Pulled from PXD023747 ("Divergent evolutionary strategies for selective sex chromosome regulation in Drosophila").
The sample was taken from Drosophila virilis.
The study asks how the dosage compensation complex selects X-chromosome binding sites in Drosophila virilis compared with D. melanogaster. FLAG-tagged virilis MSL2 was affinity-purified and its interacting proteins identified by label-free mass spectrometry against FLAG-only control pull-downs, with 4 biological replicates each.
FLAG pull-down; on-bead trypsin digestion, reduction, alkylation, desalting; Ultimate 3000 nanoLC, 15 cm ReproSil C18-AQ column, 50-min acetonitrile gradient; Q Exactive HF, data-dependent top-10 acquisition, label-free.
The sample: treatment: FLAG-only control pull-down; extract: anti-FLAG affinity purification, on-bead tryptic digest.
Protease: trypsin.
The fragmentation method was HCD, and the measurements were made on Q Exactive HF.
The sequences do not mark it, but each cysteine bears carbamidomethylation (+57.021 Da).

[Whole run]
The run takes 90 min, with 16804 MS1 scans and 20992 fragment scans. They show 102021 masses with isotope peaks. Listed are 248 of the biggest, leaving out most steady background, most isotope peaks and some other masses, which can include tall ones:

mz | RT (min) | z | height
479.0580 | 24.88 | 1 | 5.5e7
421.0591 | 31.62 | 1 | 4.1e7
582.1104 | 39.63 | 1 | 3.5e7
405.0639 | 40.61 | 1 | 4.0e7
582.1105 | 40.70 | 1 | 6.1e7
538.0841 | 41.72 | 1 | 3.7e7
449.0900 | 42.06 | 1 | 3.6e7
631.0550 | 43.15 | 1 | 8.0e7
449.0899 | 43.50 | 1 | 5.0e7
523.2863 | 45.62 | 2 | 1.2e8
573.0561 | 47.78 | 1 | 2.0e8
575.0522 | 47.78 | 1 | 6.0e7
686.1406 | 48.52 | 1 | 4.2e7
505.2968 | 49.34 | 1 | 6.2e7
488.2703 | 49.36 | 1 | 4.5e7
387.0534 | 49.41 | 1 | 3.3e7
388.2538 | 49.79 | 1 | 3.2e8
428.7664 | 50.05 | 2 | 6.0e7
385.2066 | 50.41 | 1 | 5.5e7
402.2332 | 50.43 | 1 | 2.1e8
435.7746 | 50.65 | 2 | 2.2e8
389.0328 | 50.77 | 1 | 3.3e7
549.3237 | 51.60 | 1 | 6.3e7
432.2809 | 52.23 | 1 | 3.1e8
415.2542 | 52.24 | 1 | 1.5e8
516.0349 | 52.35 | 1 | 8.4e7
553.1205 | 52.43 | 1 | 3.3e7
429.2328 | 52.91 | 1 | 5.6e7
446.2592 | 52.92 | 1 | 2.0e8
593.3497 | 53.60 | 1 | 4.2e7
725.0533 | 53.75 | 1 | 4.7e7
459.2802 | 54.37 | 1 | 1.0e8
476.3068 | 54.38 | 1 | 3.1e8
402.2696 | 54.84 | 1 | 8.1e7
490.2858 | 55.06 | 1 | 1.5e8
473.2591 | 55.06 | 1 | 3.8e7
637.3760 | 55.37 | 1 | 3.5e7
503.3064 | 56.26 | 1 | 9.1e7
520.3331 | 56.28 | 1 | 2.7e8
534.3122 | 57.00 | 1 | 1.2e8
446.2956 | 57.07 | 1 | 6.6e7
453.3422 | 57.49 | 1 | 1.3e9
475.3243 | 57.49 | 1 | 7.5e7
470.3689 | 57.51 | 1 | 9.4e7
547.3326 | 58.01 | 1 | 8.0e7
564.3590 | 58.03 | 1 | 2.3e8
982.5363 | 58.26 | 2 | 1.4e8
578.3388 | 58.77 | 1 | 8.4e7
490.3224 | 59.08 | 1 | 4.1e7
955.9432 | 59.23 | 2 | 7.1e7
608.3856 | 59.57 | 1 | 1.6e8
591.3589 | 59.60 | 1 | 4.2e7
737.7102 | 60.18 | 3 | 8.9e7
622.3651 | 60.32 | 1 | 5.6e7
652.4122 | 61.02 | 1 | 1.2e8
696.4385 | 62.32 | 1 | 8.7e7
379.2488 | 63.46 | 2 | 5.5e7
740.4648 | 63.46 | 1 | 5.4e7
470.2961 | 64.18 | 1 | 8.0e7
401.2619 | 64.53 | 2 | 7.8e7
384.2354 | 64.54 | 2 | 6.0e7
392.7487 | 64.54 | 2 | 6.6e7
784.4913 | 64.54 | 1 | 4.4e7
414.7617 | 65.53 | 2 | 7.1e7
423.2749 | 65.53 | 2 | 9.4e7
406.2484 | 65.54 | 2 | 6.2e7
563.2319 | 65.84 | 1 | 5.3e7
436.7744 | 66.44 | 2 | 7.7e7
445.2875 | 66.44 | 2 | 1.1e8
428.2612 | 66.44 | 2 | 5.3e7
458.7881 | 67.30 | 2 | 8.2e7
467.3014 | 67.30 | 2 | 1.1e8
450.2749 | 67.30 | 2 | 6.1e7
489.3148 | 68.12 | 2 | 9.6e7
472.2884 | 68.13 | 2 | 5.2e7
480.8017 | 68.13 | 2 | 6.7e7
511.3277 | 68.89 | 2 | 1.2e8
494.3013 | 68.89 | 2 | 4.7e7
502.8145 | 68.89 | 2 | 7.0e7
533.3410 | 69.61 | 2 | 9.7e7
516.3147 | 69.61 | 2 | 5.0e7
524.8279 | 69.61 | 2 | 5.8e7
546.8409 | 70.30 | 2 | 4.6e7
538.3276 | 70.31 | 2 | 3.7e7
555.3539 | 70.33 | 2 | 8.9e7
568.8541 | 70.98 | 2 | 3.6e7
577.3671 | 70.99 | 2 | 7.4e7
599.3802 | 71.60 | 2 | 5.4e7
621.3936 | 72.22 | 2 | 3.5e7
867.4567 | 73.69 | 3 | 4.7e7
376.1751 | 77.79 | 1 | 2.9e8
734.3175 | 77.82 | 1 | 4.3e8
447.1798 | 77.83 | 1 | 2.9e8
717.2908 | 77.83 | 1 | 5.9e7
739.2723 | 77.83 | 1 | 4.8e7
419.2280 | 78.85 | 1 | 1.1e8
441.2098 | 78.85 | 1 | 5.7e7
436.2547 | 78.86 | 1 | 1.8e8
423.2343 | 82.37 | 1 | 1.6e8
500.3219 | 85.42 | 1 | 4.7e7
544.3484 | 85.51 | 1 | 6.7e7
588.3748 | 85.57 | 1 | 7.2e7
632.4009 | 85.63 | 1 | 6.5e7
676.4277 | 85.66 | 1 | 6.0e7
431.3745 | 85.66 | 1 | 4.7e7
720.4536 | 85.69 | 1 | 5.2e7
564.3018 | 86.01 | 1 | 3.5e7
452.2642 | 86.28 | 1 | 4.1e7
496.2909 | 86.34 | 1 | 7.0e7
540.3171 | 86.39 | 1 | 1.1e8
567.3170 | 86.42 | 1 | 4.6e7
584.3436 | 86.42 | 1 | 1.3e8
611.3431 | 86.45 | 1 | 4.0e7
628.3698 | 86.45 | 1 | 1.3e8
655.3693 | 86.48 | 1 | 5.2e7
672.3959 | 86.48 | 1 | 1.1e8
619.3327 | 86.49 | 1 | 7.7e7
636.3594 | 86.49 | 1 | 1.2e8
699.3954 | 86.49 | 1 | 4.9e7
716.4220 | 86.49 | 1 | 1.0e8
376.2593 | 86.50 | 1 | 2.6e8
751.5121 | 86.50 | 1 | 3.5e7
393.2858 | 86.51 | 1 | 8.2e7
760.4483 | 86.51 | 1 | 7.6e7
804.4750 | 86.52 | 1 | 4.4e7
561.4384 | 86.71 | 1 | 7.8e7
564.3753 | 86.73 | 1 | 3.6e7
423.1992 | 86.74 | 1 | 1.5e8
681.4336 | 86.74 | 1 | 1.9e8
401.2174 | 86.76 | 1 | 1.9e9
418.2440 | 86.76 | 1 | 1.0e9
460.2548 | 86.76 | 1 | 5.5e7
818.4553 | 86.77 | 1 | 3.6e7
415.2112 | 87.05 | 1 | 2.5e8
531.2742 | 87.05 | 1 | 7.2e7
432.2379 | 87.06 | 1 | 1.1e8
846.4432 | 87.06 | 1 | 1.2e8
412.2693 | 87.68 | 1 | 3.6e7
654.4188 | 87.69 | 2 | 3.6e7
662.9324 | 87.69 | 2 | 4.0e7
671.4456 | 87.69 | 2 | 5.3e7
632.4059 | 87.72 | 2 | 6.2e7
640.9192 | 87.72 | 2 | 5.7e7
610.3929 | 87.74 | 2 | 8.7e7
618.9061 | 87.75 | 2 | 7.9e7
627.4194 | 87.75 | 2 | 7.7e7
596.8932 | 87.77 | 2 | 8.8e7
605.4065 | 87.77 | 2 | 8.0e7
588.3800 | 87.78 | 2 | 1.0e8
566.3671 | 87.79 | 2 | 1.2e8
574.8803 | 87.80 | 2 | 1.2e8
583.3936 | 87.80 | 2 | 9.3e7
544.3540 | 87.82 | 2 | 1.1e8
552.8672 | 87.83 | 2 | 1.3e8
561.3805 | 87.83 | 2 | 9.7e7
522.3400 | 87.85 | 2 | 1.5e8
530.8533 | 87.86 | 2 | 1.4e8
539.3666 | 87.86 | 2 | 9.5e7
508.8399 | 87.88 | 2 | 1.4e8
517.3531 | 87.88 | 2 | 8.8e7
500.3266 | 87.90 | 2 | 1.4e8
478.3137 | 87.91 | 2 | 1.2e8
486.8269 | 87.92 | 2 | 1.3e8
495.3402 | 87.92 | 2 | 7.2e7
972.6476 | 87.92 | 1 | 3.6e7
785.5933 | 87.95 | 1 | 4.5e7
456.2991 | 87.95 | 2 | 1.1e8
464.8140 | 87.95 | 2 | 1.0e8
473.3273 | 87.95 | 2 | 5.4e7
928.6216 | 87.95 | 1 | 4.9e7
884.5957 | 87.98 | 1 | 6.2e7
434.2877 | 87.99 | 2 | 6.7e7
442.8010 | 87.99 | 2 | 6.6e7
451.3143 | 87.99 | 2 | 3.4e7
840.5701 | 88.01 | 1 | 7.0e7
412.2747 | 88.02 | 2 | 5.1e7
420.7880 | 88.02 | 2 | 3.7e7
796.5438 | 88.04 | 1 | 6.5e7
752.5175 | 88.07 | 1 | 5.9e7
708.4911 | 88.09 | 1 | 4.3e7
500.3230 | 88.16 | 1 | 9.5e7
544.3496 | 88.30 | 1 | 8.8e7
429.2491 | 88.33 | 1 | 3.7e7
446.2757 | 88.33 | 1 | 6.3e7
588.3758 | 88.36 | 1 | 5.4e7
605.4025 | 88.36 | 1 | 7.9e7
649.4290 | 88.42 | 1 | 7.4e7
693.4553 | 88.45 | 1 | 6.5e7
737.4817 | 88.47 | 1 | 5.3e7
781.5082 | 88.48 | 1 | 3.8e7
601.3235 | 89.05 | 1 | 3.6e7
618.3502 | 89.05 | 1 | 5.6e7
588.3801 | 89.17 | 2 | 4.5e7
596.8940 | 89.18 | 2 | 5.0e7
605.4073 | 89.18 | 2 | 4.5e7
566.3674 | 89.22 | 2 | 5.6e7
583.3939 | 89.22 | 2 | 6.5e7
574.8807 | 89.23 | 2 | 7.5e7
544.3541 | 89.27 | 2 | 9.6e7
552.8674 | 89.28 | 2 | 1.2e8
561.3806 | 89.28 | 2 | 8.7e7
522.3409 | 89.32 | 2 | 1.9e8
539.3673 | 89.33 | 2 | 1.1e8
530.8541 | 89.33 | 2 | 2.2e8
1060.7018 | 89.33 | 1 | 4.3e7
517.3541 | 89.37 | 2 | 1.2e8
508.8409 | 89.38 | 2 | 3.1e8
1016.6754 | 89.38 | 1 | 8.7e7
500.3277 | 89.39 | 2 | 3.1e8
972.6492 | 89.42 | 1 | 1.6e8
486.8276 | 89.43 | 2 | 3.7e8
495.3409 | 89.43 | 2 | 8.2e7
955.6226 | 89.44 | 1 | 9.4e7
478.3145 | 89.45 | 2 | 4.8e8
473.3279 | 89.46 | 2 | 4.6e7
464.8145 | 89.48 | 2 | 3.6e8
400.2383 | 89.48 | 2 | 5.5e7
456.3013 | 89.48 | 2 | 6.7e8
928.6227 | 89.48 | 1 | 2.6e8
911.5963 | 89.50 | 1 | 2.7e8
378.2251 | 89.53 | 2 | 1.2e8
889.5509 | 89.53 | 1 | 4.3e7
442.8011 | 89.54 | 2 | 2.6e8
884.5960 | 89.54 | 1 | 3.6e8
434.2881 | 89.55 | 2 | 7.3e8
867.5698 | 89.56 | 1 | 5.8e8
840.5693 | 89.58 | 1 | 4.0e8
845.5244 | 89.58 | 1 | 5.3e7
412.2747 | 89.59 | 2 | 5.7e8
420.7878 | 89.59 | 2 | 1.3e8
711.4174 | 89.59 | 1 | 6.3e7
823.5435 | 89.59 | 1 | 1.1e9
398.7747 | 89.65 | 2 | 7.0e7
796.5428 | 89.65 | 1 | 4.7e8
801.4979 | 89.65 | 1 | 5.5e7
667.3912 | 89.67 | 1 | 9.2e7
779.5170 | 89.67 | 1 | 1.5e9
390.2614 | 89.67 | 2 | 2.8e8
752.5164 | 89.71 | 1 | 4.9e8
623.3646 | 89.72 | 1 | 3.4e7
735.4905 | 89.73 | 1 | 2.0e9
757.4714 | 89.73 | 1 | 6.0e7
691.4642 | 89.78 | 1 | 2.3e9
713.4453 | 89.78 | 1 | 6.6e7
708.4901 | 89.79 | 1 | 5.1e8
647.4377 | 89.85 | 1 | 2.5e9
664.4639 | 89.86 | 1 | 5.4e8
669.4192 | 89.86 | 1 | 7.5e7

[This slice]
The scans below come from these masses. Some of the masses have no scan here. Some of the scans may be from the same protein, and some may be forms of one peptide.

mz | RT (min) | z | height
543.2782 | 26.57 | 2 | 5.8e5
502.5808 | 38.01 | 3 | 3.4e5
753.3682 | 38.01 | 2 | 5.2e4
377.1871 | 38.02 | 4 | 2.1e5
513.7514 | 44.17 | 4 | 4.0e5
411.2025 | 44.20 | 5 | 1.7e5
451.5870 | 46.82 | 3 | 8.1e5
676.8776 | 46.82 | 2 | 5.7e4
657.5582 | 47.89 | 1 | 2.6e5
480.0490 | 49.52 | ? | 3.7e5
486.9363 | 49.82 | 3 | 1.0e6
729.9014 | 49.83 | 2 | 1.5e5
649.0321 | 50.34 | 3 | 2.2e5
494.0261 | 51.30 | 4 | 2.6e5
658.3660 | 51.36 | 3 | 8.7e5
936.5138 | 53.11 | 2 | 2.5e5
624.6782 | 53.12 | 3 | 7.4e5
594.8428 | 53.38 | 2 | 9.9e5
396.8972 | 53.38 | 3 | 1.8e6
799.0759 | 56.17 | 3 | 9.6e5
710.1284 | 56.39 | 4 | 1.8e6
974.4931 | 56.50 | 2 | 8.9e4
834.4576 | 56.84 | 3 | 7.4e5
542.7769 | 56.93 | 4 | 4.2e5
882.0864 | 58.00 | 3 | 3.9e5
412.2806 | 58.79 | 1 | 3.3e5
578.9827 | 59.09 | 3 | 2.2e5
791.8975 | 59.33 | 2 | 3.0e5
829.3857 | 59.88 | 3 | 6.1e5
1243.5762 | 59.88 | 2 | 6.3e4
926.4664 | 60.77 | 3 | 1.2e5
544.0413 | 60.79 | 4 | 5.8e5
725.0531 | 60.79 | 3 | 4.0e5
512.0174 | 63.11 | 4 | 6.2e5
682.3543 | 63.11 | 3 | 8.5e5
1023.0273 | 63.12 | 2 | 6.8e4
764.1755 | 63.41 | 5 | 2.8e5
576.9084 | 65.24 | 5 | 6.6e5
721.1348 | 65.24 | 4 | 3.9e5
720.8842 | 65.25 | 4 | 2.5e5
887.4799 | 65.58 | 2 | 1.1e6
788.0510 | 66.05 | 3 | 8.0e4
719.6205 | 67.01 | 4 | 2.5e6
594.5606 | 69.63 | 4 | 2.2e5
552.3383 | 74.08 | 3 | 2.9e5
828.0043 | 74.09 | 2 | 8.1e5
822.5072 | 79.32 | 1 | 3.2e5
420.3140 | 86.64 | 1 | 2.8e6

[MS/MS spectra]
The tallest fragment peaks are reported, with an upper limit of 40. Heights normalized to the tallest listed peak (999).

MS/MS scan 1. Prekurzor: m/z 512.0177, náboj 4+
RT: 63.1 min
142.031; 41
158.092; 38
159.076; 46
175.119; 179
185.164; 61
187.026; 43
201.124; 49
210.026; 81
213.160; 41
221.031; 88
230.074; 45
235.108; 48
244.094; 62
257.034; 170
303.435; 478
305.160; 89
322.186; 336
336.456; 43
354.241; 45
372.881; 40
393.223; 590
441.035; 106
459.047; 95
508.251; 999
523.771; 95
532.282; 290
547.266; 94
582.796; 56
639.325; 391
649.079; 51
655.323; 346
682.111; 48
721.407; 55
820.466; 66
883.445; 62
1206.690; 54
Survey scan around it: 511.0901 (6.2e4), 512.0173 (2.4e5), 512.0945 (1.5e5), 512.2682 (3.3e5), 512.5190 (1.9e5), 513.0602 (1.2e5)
Annotation:
ion	m/z
y1 +R	175.119
y3 +AF	393.223
y4 +D	508.251
y5 +F	655.323
y7 +DL	883.445
b3 +IAH	322.186
b7	721.407
b8 +V	820.466
b10²⁺ +NE	532.282
b12²⁺ +VD	639.325
y1-NH3	158.092
y2-NH3	305.160
y9-H2O²⁺	547.266
b10-NH3²⁺	523.771
internal NE	244.094
Sequences that fit:
* IAHGKVDVNEVDLFDAFR, probability 0.99
Source protein: RNA cytidine acetyltransferase (Dvir\GJ15181, B4MD85)

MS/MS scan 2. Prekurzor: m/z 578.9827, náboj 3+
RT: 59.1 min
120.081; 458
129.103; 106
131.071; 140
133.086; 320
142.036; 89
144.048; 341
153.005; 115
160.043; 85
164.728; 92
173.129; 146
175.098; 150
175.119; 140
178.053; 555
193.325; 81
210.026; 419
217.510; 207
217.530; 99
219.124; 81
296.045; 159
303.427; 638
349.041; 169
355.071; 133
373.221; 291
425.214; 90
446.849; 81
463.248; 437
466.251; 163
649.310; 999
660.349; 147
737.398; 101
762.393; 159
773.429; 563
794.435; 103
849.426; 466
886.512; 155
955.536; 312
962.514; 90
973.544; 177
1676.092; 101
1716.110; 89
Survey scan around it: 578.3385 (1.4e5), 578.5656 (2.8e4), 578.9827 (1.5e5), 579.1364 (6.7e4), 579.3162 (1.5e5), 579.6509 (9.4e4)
Annotation:
ion	m/z
y1 +R	175.119
y3 +CK	463.248
y5 +AD	649.310
y6 +L	762.393
y7 +S	849.426
y7²⁺	425.214
y8 +L	962.514
y13²⁺	794.435
b5	660.349
b6 +I	773.429
b7 +L	886.512
b8 +S	973.544
b8-H2O	955.536
immonium F	120.081
Sequences that fit:
* FNERLILSLADCKR, probability 0.99
Source protein: RNA cytidine acetyltransferase (Dvir\GJ15181, B4MD85)

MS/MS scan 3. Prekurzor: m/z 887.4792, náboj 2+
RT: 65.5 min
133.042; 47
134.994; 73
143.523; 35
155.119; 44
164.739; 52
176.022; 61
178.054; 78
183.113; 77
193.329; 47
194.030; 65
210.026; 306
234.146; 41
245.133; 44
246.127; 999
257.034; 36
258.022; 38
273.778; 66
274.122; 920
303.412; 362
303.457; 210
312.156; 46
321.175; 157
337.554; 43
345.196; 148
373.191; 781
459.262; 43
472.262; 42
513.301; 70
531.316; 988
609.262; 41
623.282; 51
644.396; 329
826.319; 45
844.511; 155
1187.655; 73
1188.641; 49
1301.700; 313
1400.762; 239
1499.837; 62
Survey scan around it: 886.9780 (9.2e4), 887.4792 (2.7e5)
Annotation:
ion	m/z
y2 +SK	234.146
y3 +S	321.175
y5 +PL	531.316
y6 +L	644.396
y8 +TV	844.511
y11 +DDL	1187.655
y12 +N	1301.700
y13 +V	1400.762
y14 +V	1499.837
b2 +CL	274.122
b3 +V	373.191
b4 +V	472.262
y5-H2O	513.301
a1	133.042
a2	246.127
a3	345.196
Sequences that fit:
* CLVVNDDLTVLPLSSK at M+1, probability 0.99
Source protein: RNA cytidine acetyltransferase (Dvir\GJ15181, B4MD85)

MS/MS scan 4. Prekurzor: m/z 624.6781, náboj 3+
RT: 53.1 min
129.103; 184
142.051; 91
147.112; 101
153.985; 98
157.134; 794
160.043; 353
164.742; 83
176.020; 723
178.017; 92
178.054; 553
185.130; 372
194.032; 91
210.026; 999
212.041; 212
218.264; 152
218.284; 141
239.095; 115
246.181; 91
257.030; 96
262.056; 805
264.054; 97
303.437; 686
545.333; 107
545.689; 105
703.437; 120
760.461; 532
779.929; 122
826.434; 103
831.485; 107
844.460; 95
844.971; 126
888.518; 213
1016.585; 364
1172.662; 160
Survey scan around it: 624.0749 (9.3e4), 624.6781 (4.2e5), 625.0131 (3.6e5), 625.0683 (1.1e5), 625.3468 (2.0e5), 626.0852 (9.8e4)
Annotation:
ion	m/z
y1 +K	147.112
y2 +V	246.181
y7	703.437
y8 +G	760.461
y9 +A	831.485
y10 +G	888.518
y12 +GA	1016.585
y14 +GV	1172.662
y18²⁺	779.929
y19²⁺ +E	844.460
b2 +AL	185.130
y1-H2O	129.103
a2	157.134
Sequences that fit:
* ALESNGKGVGAGAGSGLLSVK, probability 0.99
Source protein: RNA cytidine acetyltransferase (Dvir\GJ15181, B4MD85)

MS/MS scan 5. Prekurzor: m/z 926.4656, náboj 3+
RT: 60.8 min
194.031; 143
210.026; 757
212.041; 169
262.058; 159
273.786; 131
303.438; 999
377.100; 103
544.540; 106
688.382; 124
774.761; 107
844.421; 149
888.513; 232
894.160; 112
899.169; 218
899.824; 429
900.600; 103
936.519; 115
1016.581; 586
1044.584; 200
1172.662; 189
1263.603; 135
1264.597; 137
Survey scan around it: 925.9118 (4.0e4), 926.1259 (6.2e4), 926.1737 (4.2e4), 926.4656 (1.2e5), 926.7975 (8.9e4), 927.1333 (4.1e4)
Annotation:
ion	m/z
y10	888.513
y12 +GA	1016.581
y14 +GV	1172.662
y21²⁺	936.519
Sequences that fit:
* GSEDDWSKALESNGKGVGAGAGSGLLSVK at M+1, probability 0.55
* none of these, probability 0.45
Source protein: RNA cytidine acetyltransferase (Dvir\GJ15181, B4MD85), if the peptide is right

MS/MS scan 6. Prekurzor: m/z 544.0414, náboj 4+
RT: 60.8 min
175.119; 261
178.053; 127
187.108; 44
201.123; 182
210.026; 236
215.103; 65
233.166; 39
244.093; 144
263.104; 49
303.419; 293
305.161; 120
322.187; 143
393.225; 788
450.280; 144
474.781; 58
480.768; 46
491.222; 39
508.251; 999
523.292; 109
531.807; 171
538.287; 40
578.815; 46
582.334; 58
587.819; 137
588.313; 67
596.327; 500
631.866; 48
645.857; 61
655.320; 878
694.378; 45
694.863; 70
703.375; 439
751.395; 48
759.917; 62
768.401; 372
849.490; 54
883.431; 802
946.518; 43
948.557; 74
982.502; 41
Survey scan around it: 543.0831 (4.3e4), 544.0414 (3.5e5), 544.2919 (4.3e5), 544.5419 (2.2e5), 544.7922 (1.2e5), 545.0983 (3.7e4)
Against scan 1, the neutral mass is about 128.09 Da heavier. Shared peaks include that scan's y1, y3, y4, y5 and y7. Moved by the same mass, divided by the ion's charge: scan 1's b3 to 450.280 (b4 here), b7 to 849.490 (b8 here), b8 to 948.557 (b9 here), b10²⁺ to 596.327 (b11²⁺ here), b12²⁺ to 703.375 (b13²⁺ here).
Annotation:
ion	m/z
y1 +R	175.119
y2 +F	322.187
y3 +A	393.225
y4 +D	508.251
y5 +F	655.320
y6 +L	768.401
y7 +D	883.431
y8 +V	982.502
b4	450.280
b8	849.490
b9 +V	948.557
b9²⁺	474.781
b10²⁺ +N	531.807
b11²⁺ +E	596.327
b12²⁺ +V	645.857
b13²⁺ +D	703.375
b14²⁺ +L	759.917
y2-NH3	305.161
y4-NH3	491.222
b10-NH3²⁺	523.292
b11-NH3²⁺	587.819
b13-H2O²⁺	694.378
b13-NH3²⁺	694.863
b14-NH3²⁺	751.395
internal VD-CO	187.108
internal VD	215.103
internal NE	244.093
internal FD	263.104
Sequences that fit:
* KIAHGKVDVNEVDLFDAFR, probability 0.99
Source protein: RNA cytidine acetyltransferase (Dvir\GJ15181, B4MD85)

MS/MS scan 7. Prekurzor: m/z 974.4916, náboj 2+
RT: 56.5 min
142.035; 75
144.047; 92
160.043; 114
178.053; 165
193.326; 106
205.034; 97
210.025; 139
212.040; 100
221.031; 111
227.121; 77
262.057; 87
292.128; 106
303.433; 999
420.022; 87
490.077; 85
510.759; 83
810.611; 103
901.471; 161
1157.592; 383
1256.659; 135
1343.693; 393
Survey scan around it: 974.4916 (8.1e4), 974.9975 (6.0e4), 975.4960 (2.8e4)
Annotation:
ion	m/z
y8	901.471
y10 +QQ	1157.592
y11 +V	1256.659
y12 +S	1343.693
Sequences that fit:
* IYQEASVQQGELNELAR, probability 0.90
Source protein: Nucleolar protein 14 homolog (Dvir\GJ22818, B4LY48)

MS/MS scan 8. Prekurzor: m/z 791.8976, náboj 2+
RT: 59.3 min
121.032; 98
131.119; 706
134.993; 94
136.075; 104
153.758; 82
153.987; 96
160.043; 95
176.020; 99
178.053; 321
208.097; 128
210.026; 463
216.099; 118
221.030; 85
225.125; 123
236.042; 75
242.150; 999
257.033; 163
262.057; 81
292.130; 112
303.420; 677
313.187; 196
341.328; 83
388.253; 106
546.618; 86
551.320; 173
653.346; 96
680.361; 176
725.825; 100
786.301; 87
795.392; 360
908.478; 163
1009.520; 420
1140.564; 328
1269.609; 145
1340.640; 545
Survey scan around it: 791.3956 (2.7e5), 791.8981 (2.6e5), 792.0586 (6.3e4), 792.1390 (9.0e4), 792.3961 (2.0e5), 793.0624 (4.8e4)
Annotation:
ion	m/z
y3 +QIK	388.253
y4 +Y	551.320
y5 +E	680.361
y6 +D	795.392
y7 +L	908.478
y8 +T	1009.520
y9 +M	1140.564
y10 +E	1269.609
y11 +A	1340.640
b2 +LQ	242.150
b3 +A	313.187
b2-NH3	225.125
internal YQ	292.130
immonium Y	136.075
Sequences that fit:
* LQAEMTLDEYQIK at M+1, probability 0.99
Source protein: RNA cytidine acetyltransferase (Dvir\GJ15181, B4MD85)

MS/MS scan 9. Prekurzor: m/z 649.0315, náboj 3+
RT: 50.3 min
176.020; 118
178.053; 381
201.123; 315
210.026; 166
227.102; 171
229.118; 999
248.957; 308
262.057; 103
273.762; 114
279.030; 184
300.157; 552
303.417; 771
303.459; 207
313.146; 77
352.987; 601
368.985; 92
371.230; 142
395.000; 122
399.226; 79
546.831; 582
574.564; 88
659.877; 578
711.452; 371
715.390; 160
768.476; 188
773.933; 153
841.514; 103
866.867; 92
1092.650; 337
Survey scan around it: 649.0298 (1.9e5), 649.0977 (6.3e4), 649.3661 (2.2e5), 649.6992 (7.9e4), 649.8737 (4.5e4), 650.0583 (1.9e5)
Annotation:
ion	m/z
y6	711.452
y7 +G	768.476
y10 +PNL	1092.650
y10²⁺	546.831
y12²⁺ +PE	659.877
y14²⁺ +VE	773.933
b2 +LD	229.118
b3 +A	300.157
b4 +V	399.226
y13-H2O²⁺	715.390
a2	201.123
a4	371.230
internal EP	227.102
Sequences that fit:
* LDAVVEPEPNLGPPKNKK, probability 0.90
Source protein: RNA cytidine acetyltransferase (Dvir\GJ15181, B4MD85)

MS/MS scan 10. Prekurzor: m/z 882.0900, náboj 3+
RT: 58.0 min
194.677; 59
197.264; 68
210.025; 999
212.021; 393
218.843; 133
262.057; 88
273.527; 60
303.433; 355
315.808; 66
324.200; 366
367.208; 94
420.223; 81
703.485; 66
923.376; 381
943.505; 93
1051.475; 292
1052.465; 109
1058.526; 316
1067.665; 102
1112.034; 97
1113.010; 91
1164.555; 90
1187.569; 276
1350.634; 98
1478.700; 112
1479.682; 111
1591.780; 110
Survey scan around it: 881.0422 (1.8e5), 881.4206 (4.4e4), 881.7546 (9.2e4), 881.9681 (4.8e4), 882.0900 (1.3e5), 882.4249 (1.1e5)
Annotation:
ion	m/z
y3 +WSK	420.223
y8	923.376
y9 +K	1051.475
y10 +I	1164.555
b8	943.505
b9 +D	1058.526
b10 +E	1187.569
b11 +Y	1350.634
b12 +Q	1478.700
b13 +I	1591.780
b19²⁺	1112.034
Sequences that fit:
* RLQAEMTLDEYQIKGSEDDWSK at M+2, probability 0.90
Source protein: RNA cytidine acetyltransferase (Dvir\GJ15181, B4MD85)

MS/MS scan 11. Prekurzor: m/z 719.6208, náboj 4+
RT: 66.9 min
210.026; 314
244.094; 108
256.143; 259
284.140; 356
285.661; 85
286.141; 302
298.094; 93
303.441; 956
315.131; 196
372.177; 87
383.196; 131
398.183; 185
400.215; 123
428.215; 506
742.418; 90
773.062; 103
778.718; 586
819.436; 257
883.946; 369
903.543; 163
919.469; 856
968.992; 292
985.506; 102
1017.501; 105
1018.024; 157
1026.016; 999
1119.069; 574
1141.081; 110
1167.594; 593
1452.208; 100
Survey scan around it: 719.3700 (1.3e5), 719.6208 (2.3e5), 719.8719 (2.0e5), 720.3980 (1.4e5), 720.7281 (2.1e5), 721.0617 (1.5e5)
Annotation:
ion	m/z
y8	903.543
y14²⁺	819.436
y15²⁺ +E	883.946
y16²⁺ +A	919.469
y17²⁺ +V	968.992
y18²⁺ +N	1026.016
y19²⁺ +W	1119.069
y20²⁺ +P	1167.594
y20³⁺	778.718
b4	315.131
b5 +L	428.215
y18-NH3²⁺	1017.501
internal AGD	244.094
internal PW-CO	256.143
internal PW	284.140
internal GDL	286.141
internal PWN	398.183
Sequences that fit:
* AAGDLIPWNVAEQYGDRDFPKLSGVR at M+1, probability 0.90
Source protein: RNA cytidine acetyltransferase (Dvir\GJ15181, B4MD85)

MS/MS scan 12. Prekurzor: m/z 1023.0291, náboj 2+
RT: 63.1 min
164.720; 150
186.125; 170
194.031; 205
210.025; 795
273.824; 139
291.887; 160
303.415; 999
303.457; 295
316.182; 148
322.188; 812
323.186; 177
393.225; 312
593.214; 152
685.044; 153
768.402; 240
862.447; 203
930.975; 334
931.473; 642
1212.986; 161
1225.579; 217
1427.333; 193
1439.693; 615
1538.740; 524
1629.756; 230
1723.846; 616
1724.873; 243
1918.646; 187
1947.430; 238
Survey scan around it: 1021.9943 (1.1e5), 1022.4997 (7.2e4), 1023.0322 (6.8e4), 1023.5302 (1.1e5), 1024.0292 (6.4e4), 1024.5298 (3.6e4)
Compared with scan 6, this peptide measures about 128.09 Da lighter. Recurring here: that scan's y3 and y6. Shifted by that mass: that scan's b4 to 322.188 (b3 here).
Annotation:
ion	m/z
y3 +AFR	393.225
y6 +LFD	768.402
y10	1225.579
y12 +DV	1439.693
y13 +V	1538.740
y16²⁺ +HGK	930.975
b3 +IAH	322.188
b16	1723.846
b16²⁺	862.447
internal GK	186.125
y16²⁺ 13C	931.473
Sequences that fit:
* IAHGKVDVNEVDLFDAFR, probability 0.90
Source protein: RNA cytidine acetyltransferase (Dvir\GJ15181, B4MD85)

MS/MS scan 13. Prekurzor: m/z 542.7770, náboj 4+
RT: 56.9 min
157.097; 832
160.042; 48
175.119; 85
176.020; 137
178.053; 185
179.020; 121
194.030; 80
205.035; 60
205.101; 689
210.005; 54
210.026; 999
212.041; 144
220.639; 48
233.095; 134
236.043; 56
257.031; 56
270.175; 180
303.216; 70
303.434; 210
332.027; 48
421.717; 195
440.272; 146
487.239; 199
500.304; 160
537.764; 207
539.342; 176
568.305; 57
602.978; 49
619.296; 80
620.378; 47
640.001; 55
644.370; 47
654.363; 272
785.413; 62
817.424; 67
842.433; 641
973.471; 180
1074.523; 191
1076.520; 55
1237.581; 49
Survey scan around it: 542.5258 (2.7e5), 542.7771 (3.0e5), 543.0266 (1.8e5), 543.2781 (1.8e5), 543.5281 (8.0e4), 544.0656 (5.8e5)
Annotation:
ion	m/z
y1 +R	175.119
y2 +K	303.216
y3 +H	440.272
y3²⁺	220.639
y4 +V	539.342
y4²⁺	270.175
y5 +D	654.363
y6 +M	785.413
y7 +G	842.433
y7²⁺	421.717
y8 +M	973.471
y8²⁺	487.239
y9 +T	1074.523
y9²⁺	537.764
y10 +Y	1237.581
y10²⁺	619.296
y15³⁺	602.978
b2 +TM	233.095
b7	817.424
a2	205.101
Sequences that fit:
* TMQSLKQLYTMGMDVHKR at M+1, probability 0.99
Source protein: RNA cytidine acetyltransferase (Dvir\GJ15181, B4MD85)

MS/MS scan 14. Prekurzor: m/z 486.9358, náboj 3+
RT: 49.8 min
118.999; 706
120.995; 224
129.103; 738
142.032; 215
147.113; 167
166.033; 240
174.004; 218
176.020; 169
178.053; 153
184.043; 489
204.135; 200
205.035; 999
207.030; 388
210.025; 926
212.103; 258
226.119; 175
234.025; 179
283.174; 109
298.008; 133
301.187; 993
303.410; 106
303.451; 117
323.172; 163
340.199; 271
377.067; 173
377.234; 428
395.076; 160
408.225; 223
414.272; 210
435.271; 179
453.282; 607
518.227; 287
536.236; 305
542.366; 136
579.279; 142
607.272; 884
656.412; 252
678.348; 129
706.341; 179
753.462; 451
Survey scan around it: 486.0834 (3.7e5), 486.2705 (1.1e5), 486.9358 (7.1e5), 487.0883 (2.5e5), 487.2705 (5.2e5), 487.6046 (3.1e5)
Annotation:
ion	m/z
y1 +K	147.113
y2 +G	204.135
y3 +P	301.187
y4 +L	414.272
y5 +K	542.366
y6 +N	656.412
y7 +P	753.462
y7²⁺	377.234
b4	536.236
b5 +A	607.272
b6 +V	706.341
y1-H2O	129.103
y3-H2O	283.174
b4-H2O	518.227
a5	579.279
a6	678.348
internal PNK	340.199
internal PNKL	453.282
Sequences that fit:
* (+42.01)-SDKYAVPNKLPGK, probability 0.99
Source protein: Ribosomal protein L30 ferredoxin-like fold domain-containing protein (Dvir\GJ17314, B4LUH6)

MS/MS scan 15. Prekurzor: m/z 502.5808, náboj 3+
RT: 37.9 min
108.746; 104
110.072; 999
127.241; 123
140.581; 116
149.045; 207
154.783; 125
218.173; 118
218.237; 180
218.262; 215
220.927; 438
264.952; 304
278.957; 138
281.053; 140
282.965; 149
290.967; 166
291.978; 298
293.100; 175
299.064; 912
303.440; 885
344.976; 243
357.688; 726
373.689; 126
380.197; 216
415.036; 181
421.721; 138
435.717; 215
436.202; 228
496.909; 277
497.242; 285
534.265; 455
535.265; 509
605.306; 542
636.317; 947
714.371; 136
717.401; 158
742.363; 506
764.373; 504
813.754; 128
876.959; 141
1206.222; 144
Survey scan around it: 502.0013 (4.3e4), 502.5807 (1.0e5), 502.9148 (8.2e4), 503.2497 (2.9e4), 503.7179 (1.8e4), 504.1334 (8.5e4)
Annotation:
ion	m/z
y3 +TCR	436.202
y4 +V	535.265
y5 +T	636.317
y6 +Q	764.373
b4	534.265
b5 +A	605.306
b6 +H	742.363
b7²⁺ +Q	435.717
y6-H2O²⁺	373.689
a6	714.371
p-NH3³⁺	496.909
immonium H	110.072
p-NH3³⁺ 13C	497.242
Sequences that fit:
* FRTEAHQTVTCR, probability 0.99
Source protein: RNA cytidine acetyltransferase (Dvir\GJ15181, B4MD85)

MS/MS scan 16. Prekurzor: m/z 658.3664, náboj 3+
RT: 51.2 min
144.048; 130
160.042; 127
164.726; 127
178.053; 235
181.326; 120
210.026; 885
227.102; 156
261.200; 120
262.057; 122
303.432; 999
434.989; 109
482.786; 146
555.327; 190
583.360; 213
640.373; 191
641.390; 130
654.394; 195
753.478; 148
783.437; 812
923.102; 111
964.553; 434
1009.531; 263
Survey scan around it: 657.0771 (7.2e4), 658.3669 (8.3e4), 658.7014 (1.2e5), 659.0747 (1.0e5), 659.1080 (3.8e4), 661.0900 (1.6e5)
Annotation:
ion	m/z
y5	583.360
y6 +G	640.373
y9 +PNL	964.553
y9²⁺	482.786
b5	555.327
b6 +V	654.394
b7 +E	783.437
b9 +PE	1009.531
internal EP	227.102
Sequences that fit:
* RLDAVVEPEPNLGPPKNK, probability 0.90
Source protein: RNA cytidine acetyltransferase (Dvir\GJ15181, B4MD85)

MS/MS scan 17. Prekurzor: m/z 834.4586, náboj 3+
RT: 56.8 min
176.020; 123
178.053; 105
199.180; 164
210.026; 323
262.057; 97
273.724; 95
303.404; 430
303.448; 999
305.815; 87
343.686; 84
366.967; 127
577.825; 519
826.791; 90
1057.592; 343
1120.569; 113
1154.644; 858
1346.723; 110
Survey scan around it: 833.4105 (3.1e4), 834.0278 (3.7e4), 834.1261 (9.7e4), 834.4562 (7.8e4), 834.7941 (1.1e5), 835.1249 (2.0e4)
Annotation:
ion	m/z
y9	1057.592
y10 +P	1154.644
y10²⁺	577.825
b12	1346.723
a2	199.180
Sequences that fit:
* LIAQIQKDNNAHPPITLEESIR at M+1, probability 0.60
* none of these, probability 0.40
Source protein: RNA cytidine acetyltransferase (Dvir\GJ15181, B4MD85), if the peptide is right

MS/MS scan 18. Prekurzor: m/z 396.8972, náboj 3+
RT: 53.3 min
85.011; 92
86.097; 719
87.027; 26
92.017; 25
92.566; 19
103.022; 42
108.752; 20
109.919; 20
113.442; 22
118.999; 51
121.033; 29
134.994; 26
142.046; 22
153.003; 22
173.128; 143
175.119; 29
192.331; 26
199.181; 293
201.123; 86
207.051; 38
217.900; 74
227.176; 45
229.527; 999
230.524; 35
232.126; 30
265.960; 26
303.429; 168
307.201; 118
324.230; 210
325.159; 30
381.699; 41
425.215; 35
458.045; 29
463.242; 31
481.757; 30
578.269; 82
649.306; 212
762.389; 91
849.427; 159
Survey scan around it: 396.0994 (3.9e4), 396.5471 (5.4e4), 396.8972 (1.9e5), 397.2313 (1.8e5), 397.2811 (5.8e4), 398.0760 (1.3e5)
Against scan 2, this peptide measures about 546.26 Da lighter. Recurring here: scan 2's y1, y3, y5, y6, y7 and y7²⁺. Moved by the same mass: scan 2's b6 to 227.176 (b2 here).
Annotation:
ion	m/z
y1 +R	175.119
y3 +CK	463.242
y3²⁺	232.126
y4 +D	578.269
y5 +A	649.306
y5²⁺	325.159
y6 +L	762.389
y6²⁺	381.699
y7 +S	849.427
y7²⁺	425.215
y8²⁺ +L	481.757
b2 +LI	227.176
a2	199.181
internal LS-CO	173.128
internal LS	201.123
immonium L/I	86.097
Sequences that fit:
* LILSLADCKR, probability 0.99
Source protein: RNA cytidine acetyltransferase (Dvir\GJ15181, B4MD85)

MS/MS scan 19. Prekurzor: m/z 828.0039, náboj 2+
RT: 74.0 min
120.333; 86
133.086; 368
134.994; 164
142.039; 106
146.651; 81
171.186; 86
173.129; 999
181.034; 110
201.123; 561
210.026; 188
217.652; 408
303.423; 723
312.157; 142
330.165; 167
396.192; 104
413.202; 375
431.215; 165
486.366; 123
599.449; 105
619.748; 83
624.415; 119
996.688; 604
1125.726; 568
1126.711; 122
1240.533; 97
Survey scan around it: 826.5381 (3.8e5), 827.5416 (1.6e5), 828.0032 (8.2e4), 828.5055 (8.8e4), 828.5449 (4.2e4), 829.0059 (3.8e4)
Annotation:
ion	m/z
y4	486.366
y5 +I	599.449
y10	996.688
y11 +E	1125.726
b2 +TV	201.123
b3 +E	330.165
b4 +T	431.215
b3-H2O	312.157
b4-H2O	413.202
a2	173.129
Sequences that fit:
* TVETVEGGGLIILLLK, probability 0.90
Source protein: RNA cytidine acetyltransferase (Dvir\GJ15181, B4MD85)

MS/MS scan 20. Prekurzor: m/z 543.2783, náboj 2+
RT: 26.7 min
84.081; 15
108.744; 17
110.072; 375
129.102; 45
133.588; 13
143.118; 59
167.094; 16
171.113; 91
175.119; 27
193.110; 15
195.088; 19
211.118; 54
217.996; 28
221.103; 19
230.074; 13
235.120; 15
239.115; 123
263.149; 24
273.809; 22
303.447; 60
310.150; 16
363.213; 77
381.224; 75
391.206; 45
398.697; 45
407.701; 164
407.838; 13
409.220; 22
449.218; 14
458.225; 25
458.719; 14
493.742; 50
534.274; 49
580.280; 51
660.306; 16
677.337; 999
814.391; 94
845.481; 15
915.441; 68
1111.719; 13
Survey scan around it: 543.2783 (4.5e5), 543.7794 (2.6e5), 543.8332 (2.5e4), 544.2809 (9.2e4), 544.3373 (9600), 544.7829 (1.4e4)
Annotation:
ion	m/z
y1 +R	175.119
y4 +NYQ	580.280
y5 +P	677.337
y6 +H	814.391
y6²⁺	407.701
y7 +T	915.441
y7²⁺	458.225
y8²⁺ +A	493.742
b2 +VA	171.113
b4 +TH	409.220
y3-NH3	449.218
y5-NH3	660.306
b4-H2O	391.206
a2	143.118
a4	381.224
p-H2O²⁺	534.274
internal TH-CO	211.118
internal TH-H2O	221.103
internal HP	235.120
internal TH	239.115
internal ATH	310.150
immonium H	110.072
Sequences that fit:
* VATHPNYQR, probability 0.99
Source protein: RNA cytidine acetyltransferase (Dvir\GJ15181, B4MD85)

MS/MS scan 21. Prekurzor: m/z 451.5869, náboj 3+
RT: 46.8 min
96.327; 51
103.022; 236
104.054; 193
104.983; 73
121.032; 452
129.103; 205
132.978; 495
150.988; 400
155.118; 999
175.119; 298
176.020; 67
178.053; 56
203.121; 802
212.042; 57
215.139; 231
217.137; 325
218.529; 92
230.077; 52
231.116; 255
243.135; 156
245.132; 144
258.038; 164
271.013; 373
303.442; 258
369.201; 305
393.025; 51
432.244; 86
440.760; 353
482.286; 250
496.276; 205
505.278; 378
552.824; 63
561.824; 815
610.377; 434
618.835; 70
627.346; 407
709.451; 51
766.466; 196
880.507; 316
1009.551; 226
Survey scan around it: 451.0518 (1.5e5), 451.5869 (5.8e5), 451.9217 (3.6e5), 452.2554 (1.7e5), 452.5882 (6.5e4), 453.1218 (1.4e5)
Annotation:
ion	m/z
y1 +R	175.119
y3 +GH	369.201
y4 +L	482.286
y5 +K	610.377
y6 +V	709.451
y7 +G	766.466
y8 +N	880.507
y8²⁺	440.760
y9 +E	1009.551
y9²⁺	505.278
y10²⁺ +I	561.824
y11²⁺ +M	627.346
b2 +VM	231.116
y8-NH3²⁺	432.244
y9-H2O²⁺	496.276
y10-H2O²⁺	552.824
y11-NH3²⁺	618.835
a2	203.121
internal IE-CO	215.139
internal MI-CO	217.137
internal IE	243.135
internal MI	245.132
immonium M	104.054
Sequences that fit:
* VMIENGVKLGHR, probability 0.99
Source protein: RNA cytidine acetyltransferase (Dvir\GJ15181, B4MD85)

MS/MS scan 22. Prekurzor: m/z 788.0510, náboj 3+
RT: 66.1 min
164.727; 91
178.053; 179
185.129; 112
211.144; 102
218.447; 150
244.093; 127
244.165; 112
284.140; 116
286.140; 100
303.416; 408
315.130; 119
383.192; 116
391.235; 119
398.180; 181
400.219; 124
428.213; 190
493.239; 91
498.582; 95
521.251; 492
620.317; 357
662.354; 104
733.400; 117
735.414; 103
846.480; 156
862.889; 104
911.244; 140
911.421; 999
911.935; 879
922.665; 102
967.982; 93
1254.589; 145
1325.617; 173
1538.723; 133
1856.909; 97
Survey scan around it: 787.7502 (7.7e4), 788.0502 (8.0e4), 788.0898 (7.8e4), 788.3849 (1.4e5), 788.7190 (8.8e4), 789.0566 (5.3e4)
Annotation:
ion	m/z
y2 +PK	244.165
y3 +F	391.235
y5 +RD	662.354
y10	1254.589
y11 +A	1325.617
y13 +NV	1538.723
y14²⁺ +W	862.889
y15²⁺ +P	911.421
y16²⁺ +I	967.982
b4	315.130
b5 +L	428.213
b17	1856.909
a5	400.219
internal AGD	244.093
internal GDL	286.140
internal PWN	398.180
Sequences that fit:
* AAGDLIPWNVAEQYGDRDFPK, probability 0.99
Source protein: RNA cytidine acetyltransferase (Dvir\GJ15181, B4MD85)

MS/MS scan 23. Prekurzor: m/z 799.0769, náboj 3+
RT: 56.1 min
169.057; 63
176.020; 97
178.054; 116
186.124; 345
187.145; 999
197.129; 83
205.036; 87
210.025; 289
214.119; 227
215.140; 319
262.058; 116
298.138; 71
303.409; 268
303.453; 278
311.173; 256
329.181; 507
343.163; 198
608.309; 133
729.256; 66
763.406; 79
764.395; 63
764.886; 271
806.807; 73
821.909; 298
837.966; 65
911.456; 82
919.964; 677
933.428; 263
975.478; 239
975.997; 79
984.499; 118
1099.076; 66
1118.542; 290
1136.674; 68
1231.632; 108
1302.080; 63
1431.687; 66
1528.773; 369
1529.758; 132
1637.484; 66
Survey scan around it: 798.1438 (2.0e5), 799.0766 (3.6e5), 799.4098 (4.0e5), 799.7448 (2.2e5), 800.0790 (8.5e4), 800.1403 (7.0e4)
Annotation:
ion	m/z
y8	933.428
y10 +GK	1118.542
y11 +I	1231.632
y13 +AE	1431.687
y14 +P	1528.773
y14²⁺	764.886
y15²⁺ +N	821.909
y17²⁺ +PV	919.964
y18²⁺ +E	984.499
b2 +TI	215.140
b3 +N	329.181
y17-NH3²⁺	911.456
y18-H2O²⁺	975.478
b2-H2O	197.129
b3-H2O	311.173
a2	187.145
internal GK	186.124
internal NV	214.119
internal PAE	298.138
internal NVE	343.163
internal PVNPAE	608.309
Sequences that fit:
* TINVEPVNPAEIGKSENDNNLK, probability 0.90
Source protein: RNA cytidine acetyltransferase (Dvir\GJ15181, B4MD85)

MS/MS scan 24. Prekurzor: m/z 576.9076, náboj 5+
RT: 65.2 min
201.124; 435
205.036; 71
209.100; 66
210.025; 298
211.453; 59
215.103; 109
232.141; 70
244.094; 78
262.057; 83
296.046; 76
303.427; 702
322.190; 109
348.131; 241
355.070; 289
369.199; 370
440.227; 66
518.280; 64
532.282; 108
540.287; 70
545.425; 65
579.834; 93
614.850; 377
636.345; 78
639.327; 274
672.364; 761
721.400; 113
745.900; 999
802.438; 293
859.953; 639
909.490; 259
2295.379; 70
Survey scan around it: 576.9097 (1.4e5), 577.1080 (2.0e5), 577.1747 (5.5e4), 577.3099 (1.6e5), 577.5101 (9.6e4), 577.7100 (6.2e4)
Relative to scan 1, this peptide measures about 835.46 Da heavier. The peaks in common include that scan's b3, b7, b10²⁺ and b12²⁺.
Annotation:
ion	m/z
y2 +GR	232.141
y3 +H	369.199
y11²⁺	614.850
y12²⁺ +D	672.364
y13²⁺ +F	745.900
y14²⁺ +L	802.438
y15²⁺ +D	859.953
y16²⁺ +V	909.490
b3 +IAH	322.190
b7	721.400
b10²⁺ +VNE	532.282
b12²⁺ +VD	639.327
internal VD	215.103
internal NE	244.094
Sequences that fit:
* IAHGKVDVNEVDLFDAFRVATTIHGR, probability 0.90
Source protein: RNA cytidine acetyltransferase (Dvir\GJ15181, B4MD85)

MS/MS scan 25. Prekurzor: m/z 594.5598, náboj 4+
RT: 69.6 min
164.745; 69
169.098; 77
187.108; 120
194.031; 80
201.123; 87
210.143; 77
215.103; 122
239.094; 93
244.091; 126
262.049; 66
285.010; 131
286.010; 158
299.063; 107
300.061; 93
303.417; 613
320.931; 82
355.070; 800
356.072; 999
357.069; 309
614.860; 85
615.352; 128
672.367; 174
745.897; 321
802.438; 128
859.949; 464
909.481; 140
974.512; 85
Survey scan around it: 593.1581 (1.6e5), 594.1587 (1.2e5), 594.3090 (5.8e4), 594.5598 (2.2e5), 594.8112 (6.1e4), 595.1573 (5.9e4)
Annotation:
ion	m/z
y11²⁺	614.860
y12²⁺ +D	672.367
y13²⁺ +F	745.897
y14²⁺ +L	802.438
y15²⁺ +D	859.949
y16²⁺ +V	909.481
b2 +VD	215.103
a2	187.108
Sequences that fit:
* VDVNEVDLFDAFRVATTIHGR at M+1, probability 0.90
Source protein: RNA cytidine acetyltransferase (Dvir\GJ15181, B4MD85)

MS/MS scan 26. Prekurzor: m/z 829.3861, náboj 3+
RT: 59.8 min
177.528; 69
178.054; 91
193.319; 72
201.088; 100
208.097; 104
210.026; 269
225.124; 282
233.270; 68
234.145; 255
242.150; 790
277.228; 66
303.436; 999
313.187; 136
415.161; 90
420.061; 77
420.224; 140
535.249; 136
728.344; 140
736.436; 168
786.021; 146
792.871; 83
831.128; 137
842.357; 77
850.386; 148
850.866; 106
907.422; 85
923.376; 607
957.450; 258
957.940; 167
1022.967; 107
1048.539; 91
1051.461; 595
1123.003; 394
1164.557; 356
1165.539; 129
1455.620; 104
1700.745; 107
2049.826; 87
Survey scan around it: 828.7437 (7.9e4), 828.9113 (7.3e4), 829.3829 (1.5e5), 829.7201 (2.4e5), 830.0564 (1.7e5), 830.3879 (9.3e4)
Annotation:
ion	m/z
y2 +SK	234.145
y3 +W	420.224
y4 +D	535.249
y8	923.376
y9 +K	1051.461
y10 +I	1164.557
y12²⁺ +YQ	728.344
y13²⁺ +E	792.871
y14²⁺ +D	850.386
y16²⁺ +TL	957.450
y17²⁺ +M	1022.967
y19²⁺ +AE	1123.003
b2 +LQ	242.150
b3 +A	313.187
b2-NH3	225.124
internal AE	201.088
Sequences that fit:
* LQAEMTLDEYQIKGSEDDWSK, probability 0.99
Source protein: RNA cytidine acetyltransferase (Dvir\GJ15181, B4MD85)

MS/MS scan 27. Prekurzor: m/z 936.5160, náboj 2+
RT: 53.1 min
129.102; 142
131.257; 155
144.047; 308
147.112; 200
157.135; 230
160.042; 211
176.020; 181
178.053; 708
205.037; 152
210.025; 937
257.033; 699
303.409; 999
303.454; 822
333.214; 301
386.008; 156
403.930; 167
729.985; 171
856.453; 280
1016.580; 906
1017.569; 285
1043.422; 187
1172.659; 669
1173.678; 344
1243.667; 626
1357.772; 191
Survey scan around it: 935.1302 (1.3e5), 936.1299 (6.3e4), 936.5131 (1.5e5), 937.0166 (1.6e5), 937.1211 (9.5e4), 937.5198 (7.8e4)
Same neutral mass as scan 4, at another charge and at about the same time. Shared peaks include that scan's y1, y12 and y14.
Annotation:
ion	m/z
y1 +K	147.112
y3 +SV	333.214
y12	1016.580
y14 +GV	1172.659
y16 +GK	1357.772
b9	856.453
y1-H2O	129.102
a2	157.135
Sequences that fit:
* ALESNGKGVGAGAGSGLLSVK, probability 0.90
Source protein: RNA cytidine acetyltransferase (Dvir\GJ15181, B4MD85)

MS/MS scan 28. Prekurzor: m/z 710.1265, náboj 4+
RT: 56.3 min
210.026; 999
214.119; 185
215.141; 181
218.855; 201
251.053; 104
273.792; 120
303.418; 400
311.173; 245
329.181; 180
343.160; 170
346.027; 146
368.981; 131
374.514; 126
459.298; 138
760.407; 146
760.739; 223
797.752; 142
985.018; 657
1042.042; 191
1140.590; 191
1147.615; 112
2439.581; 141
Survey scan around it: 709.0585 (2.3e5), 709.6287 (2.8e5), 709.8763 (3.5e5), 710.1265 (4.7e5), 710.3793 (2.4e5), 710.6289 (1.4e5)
Annotation:
ion	m/z
y4	459.298
y18²⁺	985.018
y19²⁺ +N	1042.042
y21³⁺ +PV	760.407
b2 +TI	215.141
b3 +N	329.181
y10-NH3	1140.590
b3-H2O	311.173
internal NVE	343.160
y21³⁺ 13C	760.739
Sequences that fit:
* TINVEPVNPAEIGKSENDNNLKAIQK at M+2, probability 0.55
* none of these, probability 0.45
Source protein: RNA cytidine acetyltransferase (Dvir\GJ15181, B4MD85), if the peptide is right

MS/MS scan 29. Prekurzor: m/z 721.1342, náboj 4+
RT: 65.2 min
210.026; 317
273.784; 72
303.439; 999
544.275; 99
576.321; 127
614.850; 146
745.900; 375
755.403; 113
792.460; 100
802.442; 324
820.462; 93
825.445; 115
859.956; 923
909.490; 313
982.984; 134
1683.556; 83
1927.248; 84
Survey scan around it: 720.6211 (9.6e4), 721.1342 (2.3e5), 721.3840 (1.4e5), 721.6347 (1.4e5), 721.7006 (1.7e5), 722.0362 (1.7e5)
Annotation:
ion	m/z
y11²⁺	614.850
y13²⁺ +FD	745.900
y14²⁺ +L	802.442
y15²⁺ +D	859.956
y16²⁺ +V	909.490
Sequences that fit:
* IAHGKVDVNEVDLFDAFRVATTIHGR at M+1, probability 0.90
Source protein: RNA cytidine acetyltransferase (Dvir\GJ15181, B4MD85)

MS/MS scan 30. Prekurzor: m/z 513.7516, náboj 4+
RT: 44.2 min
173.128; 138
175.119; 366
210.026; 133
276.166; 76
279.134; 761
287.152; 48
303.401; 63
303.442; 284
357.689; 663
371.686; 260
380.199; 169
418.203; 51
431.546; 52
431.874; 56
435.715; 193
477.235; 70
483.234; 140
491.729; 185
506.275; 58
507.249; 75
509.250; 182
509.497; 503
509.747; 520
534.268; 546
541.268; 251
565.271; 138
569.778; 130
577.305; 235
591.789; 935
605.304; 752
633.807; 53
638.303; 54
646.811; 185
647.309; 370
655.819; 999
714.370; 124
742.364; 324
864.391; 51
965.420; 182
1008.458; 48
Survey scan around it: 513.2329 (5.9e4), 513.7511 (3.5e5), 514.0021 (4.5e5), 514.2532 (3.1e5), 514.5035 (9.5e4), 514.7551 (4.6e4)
Against scan 15, this peptide measures about 546.26 Da heavier. Recurring here: that scan's b4, b5, b6 and b7²⁺.
Annotation:
ion	m/z
y1 +R	175.119
y3 +NE	418.203
y4 +F	565.271
y7²⁺ +TCR	491.729
y8²⁺ +V	541.268
y9²⁺ +T	591.789
y10²⁺ +Q	655.819
y11³⁺ +H	483.234
b4	534.268
b5 +A	605.304
b6 +H	742.364
b6²⁺	371.686
b7²⁺ +Q	435.715
y7-NH3	965.420
y10-H2O²⁺	646.811
y10-NH3²⁺	647.309
b2-NH3	287.152
b8-H2O²⁺	477.235
a4	506.275
a6	714.370
p-H2O⁴⁺	509.250
p-NH3⁴⁺	509.497
p-NH3⁴⁺ 13C	509.747
Sequences that fit:
* FRTEAHQTVTCRFNER, probability 0.99
Source protein: RNA cytidine acetyltransferase (Dvir\GJ15181, B4MD85)

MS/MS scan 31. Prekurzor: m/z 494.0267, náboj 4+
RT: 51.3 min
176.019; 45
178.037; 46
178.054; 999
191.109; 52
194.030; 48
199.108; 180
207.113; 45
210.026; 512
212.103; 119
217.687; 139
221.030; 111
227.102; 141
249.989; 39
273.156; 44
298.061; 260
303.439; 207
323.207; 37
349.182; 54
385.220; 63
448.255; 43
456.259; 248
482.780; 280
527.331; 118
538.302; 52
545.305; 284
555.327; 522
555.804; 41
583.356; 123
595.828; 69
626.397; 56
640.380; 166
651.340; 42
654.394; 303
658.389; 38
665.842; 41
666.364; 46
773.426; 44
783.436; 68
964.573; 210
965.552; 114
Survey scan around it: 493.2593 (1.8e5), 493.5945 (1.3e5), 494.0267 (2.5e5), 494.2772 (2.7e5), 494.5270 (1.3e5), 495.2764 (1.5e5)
Same neutral mass as scan 16, in a different charge state and at about the same time. Recurring here: that scan's b5, b6, b7, y5, y6, y9 and y9²⁺.
Annotation:
ion	m/z
y5	583.356
y6 +G	640.380
y9 +PNL	964.573
y9²⁺	482.780
y11²⁺ +PE	595.828
b3 +RLD	385.220
b4 +A	456.259
b5 +V	555.327
b6 +V	654.394
b7 +E	783.436
y12-H2O²⁺	651.340
b5-NH3	538.302
a5	527.331
a6	626.397
internal PPK	323.207
Sequences that fit:
* RLDAVVEPEPNLGPPKNK, probability 0.90
Source protein: RNA cytidine acetyltransferase (Dvir\GJ15181, B4MD85)

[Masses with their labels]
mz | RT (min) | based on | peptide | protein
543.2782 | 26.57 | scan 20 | VATHPNYQR | RNA cytidine acetyltransferase (B4MD85)
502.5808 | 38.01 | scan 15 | FRTEAHQTVTCR | RNA cytidine acetyltransferase (B4MD85)
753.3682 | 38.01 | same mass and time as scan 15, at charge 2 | FRTEAHQTVTCR | RNA cytidine acetyltransferase (B4MD85)
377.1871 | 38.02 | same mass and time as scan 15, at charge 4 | FRTEAHQTVTCR | RNA cytidine acetyltransferase (B4MD85)
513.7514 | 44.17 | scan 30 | FRTEAHQTVTCRFNER | RNA cytidine acetyltransferase (B4MD85)
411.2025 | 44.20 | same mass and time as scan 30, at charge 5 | FRTEAHQTVTCRFNER | RNA cytidine acetyltransferase (B4MD85)
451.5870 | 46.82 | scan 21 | VMIENGVKLGHR | RNA cytidine acetyltransferase (B4MD85)
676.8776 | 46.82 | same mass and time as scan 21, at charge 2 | VMIENGVKLGHR | RNA cytidine acetyltransferase (B4MD85)
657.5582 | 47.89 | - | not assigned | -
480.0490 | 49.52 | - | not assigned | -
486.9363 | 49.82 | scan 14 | (+42.01)-SDKYAVPNKLPGK | Ribosomal protein L30 ferredoxin-like fold domain-containing protein (B4LUH6)
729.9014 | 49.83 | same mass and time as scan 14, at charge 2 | (+42.01)-SDKYAVPNKLPGK | Ribosomal protein L30 ferredoxin-like fold domain-containing protein (B4LUH6)
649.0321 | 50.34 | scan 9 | LDAVVEPEPNLGPPKNKK | RNA cytidine acetyltransferase (B4MD85)
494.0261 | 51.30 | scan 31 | RLDAVVEPEPNLGPPKNK | RNA cytidine acetyltransferase (B4MD85)
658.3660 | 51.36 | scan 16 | RLDAVVEPEPNLGPPKNK | RNA cytidine acetyltransferase (B4MD85)
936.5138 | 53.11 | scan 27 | ALESNGKGVGAGAGSGLLSVK | RNA cytidine acetyltransferase (B4MD85)
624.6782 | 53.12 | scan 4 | ALESNGKGVGAGAGSGLLSVK | RNA cytidine acetyltransferase (B4MD85)
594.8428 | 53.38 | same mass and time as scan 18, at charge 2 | LILSLADCKR | RNA cytidine acetyltransferase (B4MD85)
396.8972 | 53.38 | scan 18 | LILSLADCKR | RNA cytidine acetyltransferase (B4MD85)
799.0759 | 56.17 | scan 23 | TINVEPVNPAEIGKSENDNNLK | RNA cytidine acetyltransferase (B4MD85)
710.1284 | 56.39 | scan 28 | TINVEPVNPAEIGKSENDNNLKAIQK at M+2 (uncertain) | RNA cytidine acetyltransferase (B4MD85), if the peptide is right
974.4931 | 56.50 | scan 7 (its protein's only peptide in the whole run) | IYQEASVQQGELNELAR | Nucleolar protein 14 homolog (B4LY48) (rests on one peptide)
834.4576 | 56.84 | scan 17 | LIAQIQKDNNAHPPITLEESIR at M+1 (uncertain) | RNA cytidine acetyltransferase (B4MD85), if the peptide is right
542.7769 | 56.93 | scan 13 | TMQSLKQLYTMGMDVHKR at M+1 | RNA cytidine acetyltransferase (B4MD85)
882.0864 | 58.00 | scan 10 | RLQAEMTLDEYQIKGSEDDWSK at M+2 | RNA cytidine acetyltransferase (B4MD85)
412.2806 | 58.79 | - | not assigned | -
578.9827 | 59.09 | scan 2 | FNERLILSLADCKR | RNA cytidine acetyltransferase (B4MD85)
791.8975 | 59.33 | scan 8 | LQAEMTLDEYQIK at M+1 | RNA cytidine acetyltransferase (B4MD85)
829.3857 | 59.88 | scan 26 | LQAEMTLDEYQIKGSEDDWSK | RNA cytidine acetyltransferase (B4MD85)
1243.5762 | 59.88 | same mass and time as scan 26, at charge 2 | LQAEMTLDEYQIKGSEDDWSK | RNA cytidine acetyltransferase (B4MD85)
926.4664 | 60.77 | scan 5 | GSEDDWSKALESNGKGVGAGAGSGLLSVK at M+1 (uncertain) | RNA cytidine acetyltransferase (B4MD85), if the peptide is right
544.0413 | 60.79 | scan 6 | KIAHGKVDVNEVDLFDAFR | RNA cytidine acetyltransferase (B4MD85)
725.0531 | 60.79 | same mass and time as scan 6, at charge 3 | KIAHGKVDVNEVDLFDAFR | RNA cytidine acetyltransferase (B4MD85)
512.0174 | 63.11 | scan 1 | IAHGKVDVNEVDLFDAFR | RNA cytidine acetyltransferase (B4MD85)
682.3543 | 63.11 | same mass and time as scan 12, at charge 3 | IAHGKVDVNEVDLFDAFR | RNA cytidine acetyltransferase (B4MD85)
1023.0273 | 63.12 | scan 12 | IAHGKVDVNEVDLFDAFR | RNA cytidine acetyltransferase (B4MD85)
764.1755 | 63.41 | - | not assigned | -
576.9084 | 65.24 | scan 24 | IAHGKVDVNEVDLFDAFRVATTIHGR | RNA cytidine acetyltransferase (B4MD85)
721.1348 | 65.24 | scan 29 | IAHGKVDVNEVDLFDAFRVATTIHGR at M+1 | RNA cytidine acetyltransferase (B4MD85)
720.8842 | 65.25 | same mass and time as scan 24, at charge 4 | IAHGKVDVNEVDLFDAFRVATTIHGR | RNA cytidine acetyltransferase (B4MD85)
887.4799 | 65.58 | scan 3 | CLVVNDDLTVLPLSSK at M+1 | RNA cytidine acetyltransferase (B4MD85)
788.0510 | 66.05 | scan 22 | AAGDLIPWNVAEQYGDRDFPK | RNA cytidine acetyltransferase (B4MD85)
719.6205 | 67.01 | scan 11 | AAGDLIPWNVAEQYGDRDFPKLSGVR at M+1 | RNA cytidine acetyltransferase (B4MD85)
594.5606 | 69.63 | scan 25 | VDVNEVDLFDAFRVATTIHGR at M+1 | RNA cytidine acetyltransferase (B4MD85)
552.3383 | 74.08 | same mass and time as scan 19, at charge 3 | TVETVEGGGLIILLLK | RNA cytidine acetyltransferase (B4MD85)
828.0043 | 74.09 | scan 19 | TVETVEGGGLIILLLK | RNA cytidine acetyltransferase (B4MD85)
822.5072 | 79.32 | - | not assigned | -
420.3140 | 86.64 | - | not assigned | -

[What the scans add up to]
- Scans 1, 2, 3, 4, 6, 8, 9, 10, 11, 12, 13, 15, 16, 18, 19, 20, 21, 22, 23, 24, 25, 26, 27, 29, 30 and 31: 22 peptides of RNA cytidine acetyltransferase (Dvir\GJ15181, B4MD85). These scans cover residues 12-23, 76-102, 134-231, 572-597, 601-609, 929-971 and 976-994 of its 1010 residues. Scans 5, 17 and 28 may belong here too.